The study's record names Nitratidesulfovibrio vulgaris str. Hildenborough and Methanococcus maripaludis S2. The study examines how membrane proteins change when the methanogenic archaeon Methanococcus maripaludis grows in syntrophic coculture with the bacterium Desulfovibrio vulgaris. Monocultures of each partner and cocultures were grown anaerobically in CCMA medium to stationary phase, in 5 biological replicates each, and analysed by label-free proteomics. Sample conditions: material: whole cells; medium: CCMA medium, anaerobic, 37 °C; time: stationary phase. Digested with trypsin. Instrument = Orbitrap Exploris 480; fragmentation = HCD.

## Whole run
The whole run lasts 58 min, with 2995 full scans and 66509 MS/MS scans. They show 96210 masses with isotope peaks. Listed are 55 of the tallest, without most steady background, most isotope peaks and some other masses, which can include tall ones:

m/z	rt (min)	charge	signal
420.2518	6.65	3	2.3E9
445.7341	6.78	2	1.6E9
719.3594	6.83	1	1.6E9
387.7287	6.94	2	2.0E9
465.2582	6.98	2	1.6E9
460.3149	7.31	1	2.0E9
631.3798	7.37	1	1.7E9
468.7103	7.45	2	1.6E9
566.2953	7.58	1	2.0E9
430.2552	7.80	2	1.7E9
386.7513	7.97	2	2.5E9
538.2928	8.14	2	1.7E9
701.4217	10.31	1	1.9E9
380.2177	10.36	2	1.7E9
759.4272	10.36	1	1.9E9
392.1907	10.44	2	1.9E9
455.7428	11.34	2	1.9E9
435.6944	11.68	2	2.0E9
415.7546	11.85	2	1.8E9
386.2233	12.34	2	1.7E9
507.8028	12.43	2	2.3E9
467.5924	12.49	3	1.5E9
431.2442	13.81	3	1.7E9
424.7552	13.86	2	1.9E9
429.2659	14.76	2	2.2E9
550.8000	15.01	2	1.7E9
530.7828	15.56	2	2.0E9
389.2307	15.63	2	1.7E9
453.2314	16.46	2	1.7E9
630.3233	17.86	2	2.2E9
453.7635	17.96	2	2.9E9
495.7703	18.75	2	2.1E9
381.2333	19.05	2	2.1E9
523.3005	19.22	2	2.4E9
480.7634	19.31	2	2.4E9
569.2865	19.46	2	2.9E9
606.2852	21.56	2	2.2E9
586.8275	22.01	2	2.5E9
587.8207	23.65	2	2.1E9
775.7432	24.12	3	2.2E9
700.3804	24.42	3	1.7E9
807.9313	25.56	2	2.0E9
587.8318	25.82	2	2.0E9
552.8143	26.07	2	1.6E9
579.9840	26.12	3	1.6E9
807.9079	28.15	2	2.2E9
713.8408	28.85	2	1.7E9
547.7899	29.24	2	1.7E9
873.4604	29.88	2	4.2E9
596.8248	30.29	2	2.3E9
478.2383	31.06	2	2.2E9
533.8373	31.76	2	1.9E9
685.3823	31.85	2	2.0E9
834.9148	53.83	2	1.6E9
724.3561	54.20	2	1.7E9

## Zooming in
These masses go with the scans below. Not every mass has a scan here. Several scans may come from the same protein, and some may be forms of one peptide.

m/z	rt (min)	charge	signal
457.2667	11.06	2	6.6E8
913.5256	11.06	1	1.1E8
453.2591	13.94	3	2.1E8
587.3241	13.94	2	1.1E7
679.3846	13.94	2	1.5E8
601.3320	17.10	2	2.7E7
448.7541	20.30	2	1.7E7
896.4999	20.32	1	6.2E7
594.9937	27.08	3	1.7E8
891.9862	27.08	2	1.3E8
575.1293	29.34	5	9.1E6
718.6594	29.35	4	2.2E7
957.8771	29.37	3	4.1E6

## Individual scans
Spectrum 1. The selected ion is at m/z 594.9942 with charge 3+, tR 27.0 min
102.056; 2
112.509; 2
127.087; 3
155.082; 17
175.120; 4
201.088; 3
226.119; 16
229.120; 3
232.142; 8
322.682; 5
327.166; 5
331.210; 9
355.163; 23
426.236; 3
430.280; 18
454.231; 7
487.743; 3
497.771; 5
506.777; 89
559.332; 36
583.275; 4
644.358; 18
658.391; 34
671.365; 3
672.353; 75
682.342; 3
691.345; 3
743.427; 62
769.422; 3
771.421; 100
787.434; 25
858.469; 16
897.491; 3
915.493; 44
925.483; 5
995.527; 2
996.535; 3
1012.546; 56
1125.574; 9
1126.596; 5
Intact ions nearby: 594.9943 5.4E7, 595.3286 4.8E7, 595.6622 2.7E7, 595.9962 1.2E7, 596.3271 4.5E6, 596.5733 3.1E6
Matches:
1. VRDMGLVPGAEVEVVGR - 99%
From: Ferrous iron transport protein A, putative (DVU_2572, Q728N1, Nitratidesulfovibrio vulgaris)
Labelled peaks:
175.120,y1
232.142,y2
331.210,y3
430.280,y4
658.391,y6
787.434,y7
858.469,y8
915.493,y9
1012.546,y10
506.777,y10^2
672.353,b6
771.421,b7
996.535,b10
1125.574,b11
769.422,y7-H2O
897.491,y9-H2O
995.527,y10-NH3
497.771,y10-H2O^2
644.358,a6
743.427,a7
127.087,int PG-CO
155.082,int PG
201.088,int AE
226.119,int PGA
229.120,int EV
355.163,int PGAE
454.231,int PGAEV
583.275,int PGAEVE
102.056,immonium E

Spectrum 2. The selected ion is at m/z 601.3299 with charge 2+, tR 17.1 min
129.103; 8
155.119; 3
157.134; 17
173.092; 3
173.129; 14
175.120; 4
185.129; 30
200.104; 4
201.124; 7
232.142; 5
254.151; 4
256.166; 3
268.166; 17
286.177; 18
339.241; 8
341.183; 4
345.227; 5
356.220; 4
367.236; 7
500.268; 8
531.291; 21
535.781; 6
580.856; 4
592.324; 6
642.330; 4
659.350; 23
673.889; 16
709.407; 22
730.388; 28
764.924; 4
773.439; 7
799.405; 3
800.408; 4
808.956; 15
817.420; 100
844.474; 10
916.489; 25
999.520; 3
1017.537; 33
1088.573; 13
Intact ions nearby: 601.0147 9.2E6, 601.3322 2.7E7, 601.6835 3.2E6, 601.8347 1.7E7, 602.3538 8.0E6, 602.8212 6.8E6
Matches:
1. IATVSAQGELGR - 90%
From: Ferrous iron transport protein A, putative (DVU_2572, Q728N1, Nitratidesulfovibrio vulgaris)
Labelled peaks:
175.120,y1
232.142,y2
345.227,y3
531.291,y5
659.350,y6
730.388,y7
817.420,y8
916.489,y9
1017.537,y10
1088.573,y11
185.129,b2
286.177,b3
642.330,y6-NH3
799.405,y8-H2O
999.520,y10-H2O
500.268,y10-H2O^2
535.781,y11-H2O^2
268.166,b3-H2O
367.236,b4-H2O
157.134,a2
592.324,p-H2O^2
173.092,int AT
173.129,int TV-CO
200.104,int AQ
201.124,int TV

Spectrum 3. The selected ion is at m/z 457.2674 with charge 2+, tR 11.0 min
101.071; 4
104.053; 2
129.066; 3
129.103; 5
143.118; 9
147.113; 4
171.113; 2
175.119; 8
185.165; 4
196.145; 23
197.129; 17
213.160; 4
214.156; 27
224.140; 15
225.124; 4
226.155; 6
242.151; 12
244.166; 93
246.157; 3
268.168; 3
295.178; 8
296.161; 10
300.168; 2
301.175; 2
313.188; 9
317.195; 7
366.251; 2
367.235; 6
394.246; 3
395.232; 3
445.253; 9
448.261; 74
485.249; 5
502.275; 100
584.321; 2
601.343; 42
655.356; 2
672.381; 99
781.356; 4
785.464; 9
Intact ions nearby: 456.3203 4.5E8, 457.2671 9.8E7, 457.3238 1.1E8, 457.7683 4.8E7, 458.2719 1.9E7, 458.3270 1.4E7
Matches:
1. QLAVGQAAR - 99%
From: Ferrous iron transport protein A, putative (DVU_2572, Q728N1, Nitratidesulfovibrio vulgaris)
Labelled peaks:
175.119,y1
246.157,y2
317.195,y3
445.253,y4
502.275,y5
601.343,y6
301.175,y6^2
672.381,y7
785.464,y8
242.151,b2
313.188,b3
300.168,y3-NH3
485.249,y5-NH3
584.321,y6-NH3
655.356,y7-NH3
224.140,b2-H2O
225.124,b2-NH3
295.178,b3-H2O
296.161,b3-NH3
394.246,b4-H2O
395.232,b4-NH3
101.071,a1
214.156,a2
448.261,p-H2O^2
143.118,int AV-CO
171.113,int AV

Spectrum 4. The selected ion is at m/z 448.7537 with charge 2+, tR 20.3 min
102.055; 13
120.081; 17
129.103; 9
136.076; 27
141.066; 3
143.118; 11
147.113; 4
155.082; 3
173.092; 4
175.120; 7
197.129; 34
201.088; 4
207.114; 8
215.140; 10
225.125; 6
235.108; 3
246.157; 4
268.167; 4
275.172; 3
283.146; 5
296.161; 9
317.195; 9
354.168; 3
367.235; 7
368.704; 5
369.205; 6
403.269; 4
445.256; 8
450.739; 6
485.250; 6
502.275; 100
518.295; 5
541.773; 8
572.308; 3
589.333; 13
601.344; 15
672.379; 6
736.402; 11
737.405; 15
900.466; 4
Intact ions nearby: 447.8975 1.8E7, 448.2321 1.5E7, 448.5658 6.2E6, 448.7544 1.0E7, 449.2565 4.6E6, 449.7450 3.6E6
Against scan 3, the neutral mass is about 17.03 Da lighter. The peaks in common include scan 3's y1, y2, y3, y4, y5, y6 and y7. Moved by the same mass: scan 3's b2 to 225.125, b3 to 296.161.
Matches:
1. [Gln->pyro-Glu]-QLAVGQAAR - 99%
From: Ferrous iron transport protein A, putative (DVU_2572, Q728N1, Nitratidesulfovibrio vulgaris)
Labelled peaks:
175.120,y1
246.157,y2
317.195,y3
445.256,y4
502.275,y5
601.344,y6
672.379,y7
225.125,b2
296.161,b3
485.250,y5-NH3
207.114,b2-H2O
197.129,a2
268.167,a3
Further peaks fit a co-eluting peptide: ELEAYFADKQK (3+), giving y1 147.113, y2 275.172, y3 403.269, y4 518.295, y5 589.333, y6 736.402

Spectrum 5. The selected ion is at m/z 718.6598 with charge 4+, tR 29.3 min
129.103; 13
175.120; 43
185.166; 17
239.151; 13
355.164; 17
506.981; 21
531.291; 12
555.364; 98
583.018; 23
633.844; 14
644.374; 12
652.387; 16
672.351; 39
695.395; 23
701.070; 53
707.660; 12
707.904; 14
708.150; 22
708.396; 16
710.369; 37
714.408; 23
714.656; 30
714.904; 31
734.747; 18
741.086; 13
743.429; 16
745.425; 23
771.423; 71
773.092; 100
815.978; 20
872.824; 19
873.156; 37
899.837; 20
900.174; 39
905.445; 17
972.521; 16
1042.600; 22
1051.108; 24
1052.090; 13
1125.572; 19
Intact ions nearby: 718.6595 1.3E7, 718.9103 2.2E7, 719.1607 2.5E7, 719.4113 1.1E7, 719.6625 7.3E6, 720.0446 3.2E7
Against scan 1, this peptide measures about 1088.65 Da heavier. Shared peaks include scan 1's b6, b7, b11 and y1. Shifted by that mass, divided by the ion's charge: scan 1's y10^2 to 1051.108 (y20^2 here).
Matches:
1. VRDMGLVPGAEVEVVGRAPLRDPVALR - 90%
From: Ferrous iron transport protein A, putative (DVU_2572, Q728N1, Nitratidesulfovibrio vulgaris)
Labelled peaks:
175.120,y1
555.364,y5
506.981,y14^3
583.018,y16^3
1051.108,y20^2
701.070,y20^3
872.824,y25^3
672.351,b6
771.423,b7
1125.572,b11
734.747,b21^3
773.092,b22^3
899.837,b26^3
652.387,y6-H2O
815.978,y15-NH3^2
239.151,b2-NH3
743.429,a7
714.408,p-NH3^4
355.164,int PGAE
714.656,p-NH3^4 isotope
714.904,p-NH3^4 2nd isotope
873.156,y25^3 isotope
900.174,b26^3 isotope

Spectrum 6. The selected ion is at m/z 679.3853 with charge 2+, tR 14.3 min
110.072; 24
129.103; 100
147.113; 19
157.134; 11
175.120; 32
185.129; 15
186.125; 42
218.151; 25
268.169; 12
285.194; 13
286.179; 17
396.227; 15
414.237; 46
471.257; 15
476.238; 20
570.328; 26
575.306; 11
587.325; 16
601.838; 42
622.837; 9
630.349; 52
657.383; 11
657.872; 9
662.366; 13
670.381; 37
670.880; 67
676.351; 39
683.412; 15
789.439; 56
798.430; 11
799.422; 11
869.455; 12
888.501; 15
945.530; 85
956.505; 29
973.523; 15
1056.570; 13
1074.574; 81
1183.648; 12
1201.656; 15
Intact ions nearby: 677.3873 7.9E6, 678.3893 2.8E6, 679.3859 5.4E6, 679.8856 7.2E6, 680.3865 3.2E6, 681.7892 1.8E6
Relative to scan 2, this peptide measures about 156.11 Da heavier. The peaks in common include scan 2's b2, b3 and y1. Shifted by that mass: scan 2's y8 to 973.523 (y9 here).
Matches:
1. IATVSAQGELGRR - 90%
From: Ferrous iron transport protein A, putative (DVU_2572, Q728N1, Nitratidesulfovibrio vulgaris)
Labelled peaks:
175.120,y1
973.523,y9
587.325,y11^2
622.837,y12^2
185.129,b2
286.179,b3
1183.648,b12
798.430,y7-NH3
869.455,y8-NH3
956.505,y9-NH3
268.169,b3-H2O
157.134,a2
670.381,p-H2O^2
670.880,p-NH3^2
Further peaks fit a co-eluting peptide: VGKEGVITVEEAK (2+), giving y1 147.113, y2 218.151, b3 285.194, b4 414.237, b5 471.257, y4 476.238, b6 570.328, y5 575.306, y6 676.351, b7 683.412, y7 789.439, y9 945.530, y10 1074.574

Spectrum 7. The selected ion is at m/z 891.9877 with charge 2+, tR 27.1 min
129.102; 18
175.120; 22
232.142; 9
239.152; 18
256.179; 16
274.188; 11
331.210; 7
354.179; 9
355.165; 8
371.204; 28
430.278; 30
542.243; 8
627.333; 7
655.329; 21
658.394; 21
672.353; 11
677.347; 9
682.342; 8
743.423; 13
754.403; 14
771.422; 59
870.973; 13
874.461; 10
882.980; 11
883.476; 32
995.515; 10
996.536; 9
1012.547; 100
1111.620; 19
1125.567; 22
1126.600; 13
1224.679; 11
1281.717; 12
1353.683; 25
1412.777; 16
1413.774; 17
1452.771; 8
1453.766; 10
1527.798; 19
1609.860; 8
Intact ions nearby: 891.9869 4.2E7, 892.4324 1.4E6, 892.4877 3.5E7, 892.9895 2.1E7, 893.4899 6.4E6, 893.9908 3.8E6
The same neutral mass as scan 1, at another charge and at about the same time. The peaks in common include scan 1's b10, b11, y1, y2, y3, y4, y6 and y10.
Matches:
1. VRDMGLVPGAEVEVVGR - 99%
From: Ferrous iron transport protein A, putative (DVU_2572, Q728N1, Nitratidesulfovibrio vulgaris)
Labelled peaks:
175.120,y1
232.142,y2
331.210,y3
430.278,y4
658.394,y6
1012.547,y10
1111.620,y11
1224.679,y12
1281.717,y13
1412.777,y14
1527.798,y15
256.179,b2
371.204,b3
672.353,b6
771.422,b7
996.536,b10
1125.567,b11
1353.683,b13
677.347,b13^2
1452.771,b14
995.515,y10-NH3
239.152,b2-NH3
354.179,b3-NH3
542.243,b5-NH3
655.329,b6-NH3
754.403,b7-NH3
743.423,a7
882.980,p-H2O^2
883.476,p-NH3^2
355.165,int PGAE
1413.774,y14 isotope
1453.766,b14 isotope

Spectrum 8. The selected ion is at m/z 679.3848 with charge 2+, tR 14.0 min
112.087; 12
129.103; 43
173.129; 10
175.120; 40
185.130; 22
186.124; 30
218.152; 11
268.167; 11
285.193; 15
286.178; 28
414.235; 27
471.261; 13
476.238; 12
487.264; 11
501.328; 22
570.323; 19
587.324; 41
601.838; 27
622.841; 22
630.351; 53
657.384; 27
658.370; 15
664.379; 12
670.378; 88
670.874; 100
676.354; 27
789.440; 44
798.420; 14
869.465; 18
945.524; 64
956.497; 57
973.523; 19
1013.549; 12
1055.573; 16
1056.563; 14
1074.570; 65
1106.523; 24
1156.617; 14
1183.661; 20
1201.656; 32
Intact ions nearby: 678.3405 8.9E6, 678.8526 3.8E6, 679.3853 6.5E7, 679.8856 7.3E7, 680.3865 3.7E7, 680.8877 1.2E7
The same precursor as scan 6 and at about the same time. Shared peaks include scan 6's b2, b3, y1, y9, y11^2 and y12^2.
Matches:
1. IATVSAQGELGRR - 99%
From: Ferrous iron transport protein A, putative (DVU_2572, Q728N1, Nitratidesulfovibrio vulgaris)
Labelled peaks:
175.120,y1
501.328,y4
973.523,y9
487.264,y9^2
587.324,y11^2
622.841,y12^2
185.130,b2
286.178,b3
798.420,y7-NH3
869.465,y8-NH3
956.497,y9-NH3
1055.573,y10-NH3
1156.617,y11-NH3
268.167,b3-H2O
670.378,p-H2O^2
670.874,p-NH3^2
112.087,immonium R-NH3
Further peaks fit a co-eluting peptide: VGKEGVITVEEAK (2+), giving y2 218.152, b3 285.193, b4 414.235, b5 471.261, y4 476.238, y6 676.354, y7 789.440, y9 945.524, y10 1074.570

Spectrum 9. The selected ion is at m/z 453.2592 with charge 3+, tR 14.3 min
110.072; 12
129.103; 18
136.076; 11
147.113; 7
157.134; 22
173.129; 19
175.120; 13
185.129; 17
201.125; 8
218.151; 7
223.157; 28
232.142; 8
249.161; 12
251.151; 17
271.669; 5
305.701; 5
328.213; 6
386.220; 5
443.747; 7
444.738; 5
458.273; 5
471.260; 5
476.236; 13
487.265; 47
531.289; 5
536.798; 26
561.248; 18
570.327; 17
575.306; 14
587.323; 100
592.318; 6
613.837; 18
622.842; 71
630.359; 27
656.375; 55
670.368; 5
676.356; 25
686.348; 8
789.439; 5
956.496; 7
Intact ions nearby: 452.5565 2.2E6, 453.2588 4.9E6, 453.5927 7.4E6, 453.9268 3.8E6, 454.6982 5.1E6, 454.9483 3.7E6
Same neutral mass as scan 6, in a different charge state and at about the same time. Recurring here: scan 6's b2, y1, y11^2 and y12^2.
Matches:
1. IATVSAQGELGRR - 99%
From: Ferrous iron transport protein A, putative (DVU_2572, Q728N1, Nitratidesulfovibrio vulgaris)
Labelled peaks:
175.120,y1
443.747,y8^2
487.265,y9^2
536.798,y10^2
587.323,y11^2
622.842,y12^2
185.129,b2
670.368,y6-NH3
956.496,y9-NH3
613.837,y12-H2O^2
157.134,a2
173.129,int TV-CO
201.125,int TV
Further peaks fit a co-eluting peptide: VGKEGVITVEEAK (3+), giving y1 147.113, y2 218.151, b5 471.260, y4 476.236, b6 570.327, y5 575.306, y6 676.356, y7 789.439

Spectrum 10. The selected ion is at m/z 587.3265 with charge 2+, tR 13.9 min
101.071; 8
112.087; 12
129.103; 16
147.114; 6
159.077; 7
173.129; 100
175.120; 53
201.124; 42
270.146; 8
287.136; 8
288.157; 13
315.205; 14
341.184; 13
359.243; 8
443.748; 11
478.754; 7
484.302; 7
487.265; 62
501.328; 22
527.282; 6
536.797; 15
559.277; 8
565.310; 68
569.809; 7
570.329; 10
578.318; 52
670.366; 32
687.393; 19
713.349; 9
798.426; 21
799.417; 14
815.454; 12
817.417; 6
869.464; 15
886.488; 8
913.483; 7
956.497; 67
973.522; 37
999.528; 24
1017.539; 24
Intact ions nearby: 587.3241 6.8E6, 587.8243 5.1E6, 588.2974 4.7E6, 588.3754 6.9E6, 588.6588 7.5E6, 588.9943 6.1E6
Compared with scan 8, this peptide measures about 184.12 Da lighter. The two peak together, so the shorter may have broken off the longer in the ion source. The peaks in common include that scan's y1, y4, y9 and y9^2.
Matches:
1. TVSAQGELGRR - 99%
From: Ferrous iron transport protein A, putative (DVU_2572, Q728N1, Nitratidesulfovibrio vulgaris)
Labelled peaks:
175.120,y1
501.328,y4
687.393,y6
815.454,y7
886.488,y8
443.748,y8^2
973.522,y9
487.265,y9^2
536.797,y10^2
201.124,b2
288.157,b3
999.528,b10
484.302,y4-NH3
670.366,y6-NH3
798.426,y7-NH3
869.464,y8-NH3
956.497,y9-NH3
478.754,y9-NH3^2
270.146,b3-H2O
341.184,b4-H2O
173.129,a2
578.318,p-H2O^2
159.077,int SA
287.136,int SAQ
101.071,immonium Q
112.087,immonium R-NH3

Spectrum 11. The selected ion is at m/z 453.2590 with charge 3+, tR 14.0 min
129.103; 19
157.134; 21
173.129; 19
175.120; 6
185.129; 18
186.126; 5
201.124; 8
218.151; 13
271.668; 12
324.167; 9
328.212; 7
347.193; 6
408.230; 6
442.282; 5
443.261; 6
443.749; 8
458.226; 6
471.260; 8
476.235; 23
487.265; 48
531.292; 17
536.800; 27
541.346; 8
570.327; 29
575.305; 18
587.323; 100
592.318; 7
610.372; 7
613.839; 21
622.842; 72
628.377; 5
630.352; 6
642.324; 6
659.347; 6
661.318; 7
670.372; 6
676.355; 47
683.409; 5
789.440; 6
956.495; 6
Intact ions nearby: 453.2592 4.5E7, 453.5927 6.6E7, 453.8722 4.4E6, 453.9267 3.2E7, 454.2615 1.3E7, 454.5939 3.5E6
The same neutral mass as scan 8, at another charge and at about the same time. Shared peaks include that scan's b2, y1, y9^2, y11^2 and y12^2.
Matches:
1. IATVSAQGELGRR - 99%
From: Ferrous iron transport protein A, putative (DVU_2572, Q728N1, Nitratidesulfovibrio vulgaris)
Labelled peaks:
175.120,y1
408.230,y7^2
443.749,y8^2
487.265,y9^2
536.800,y10^2
587.323,y11^2
622.842,y12^2
185.129,b2
670.372,y6-NH3
956.495,y9-NH3
613.839,y12-H2O^2
157.134,a2
173.129,int TV-CO
201.124,int TV
Further peaks fit a co-eluting peptide: VGKEGVITVEEAK (3+), giving y2 218.151, y3 347.193, b5 471.260, y4 476.235, b6 570.327, y5 575.305, y6 676.355, b7 683.409, y7 789.440

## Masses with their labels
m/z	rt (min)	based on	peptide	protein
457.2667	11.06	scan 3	QLAVGQAAR	Ferrous iron transport protein A, putative (Q728N1)
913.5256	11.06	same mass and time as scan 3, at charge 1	QLAVGQAAR	Ferrous iron transport protein A, putative (Q728N1)
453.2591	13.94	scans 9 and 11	IATVSAQGELGRR	Ferrous iron transport protein A, putative (Q728N1)
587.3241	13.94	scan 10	TVSAQGELGRR	Ferrous iron transport protein A, putative (Q728N1)
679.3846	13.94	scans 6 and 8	IATVSAQGELGRR	Ferrous iron transport protein A, putative (Q728N1)
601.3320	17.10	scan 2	IATVSAQGELGR	Ferrous iron transport protein A, putative (Q728N1)
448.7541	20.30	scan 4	[Gln->pyro-Glu]-QLAVGQAAR	Ferrous iron transport protein A, putative (Q728N1)
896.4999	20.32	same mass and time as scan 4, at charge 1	[Gln->pyro-Glu]-QLAVGQAAR	Ferrous iron transport protein A, putative (Q728N1)
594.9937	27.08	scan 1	VRDMGLVPGAEVEVVGR	Ferrous iron transport protein A, putative (Q728N1)
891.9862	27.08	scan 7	VRDMGLVPGAEVEVVGR	Ferrous iron transport protein A, putative (Q728N1)
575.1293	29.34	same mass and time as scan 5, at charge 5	VRDMGLVPGAEVEVVGRAPLRDPVALR	Ferrous iron transport protein A, putative (Q728N1)
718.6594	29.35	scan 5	VRDMGLVPGAEVEVVGRAPLRDPVALR	Ferrous iron transport protein A, putative (Q728N1)
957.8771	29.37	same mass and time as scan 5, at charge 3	VRDMGLVPGAEVEVVGRAPLRDPVALR	Ferrous iron transport protein A, putative (Q728N1)

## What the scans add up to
- Scans 1, 2, 3, 4, 5, 6, 7, 8, 9, 10 and 11: 6 peptides of Ferrous iron transport protein A, putative (DVU_2572, Q728N1, Nitratidesulfovibrio vulgaris). These scans cover residues 9-57 of its 86 residues.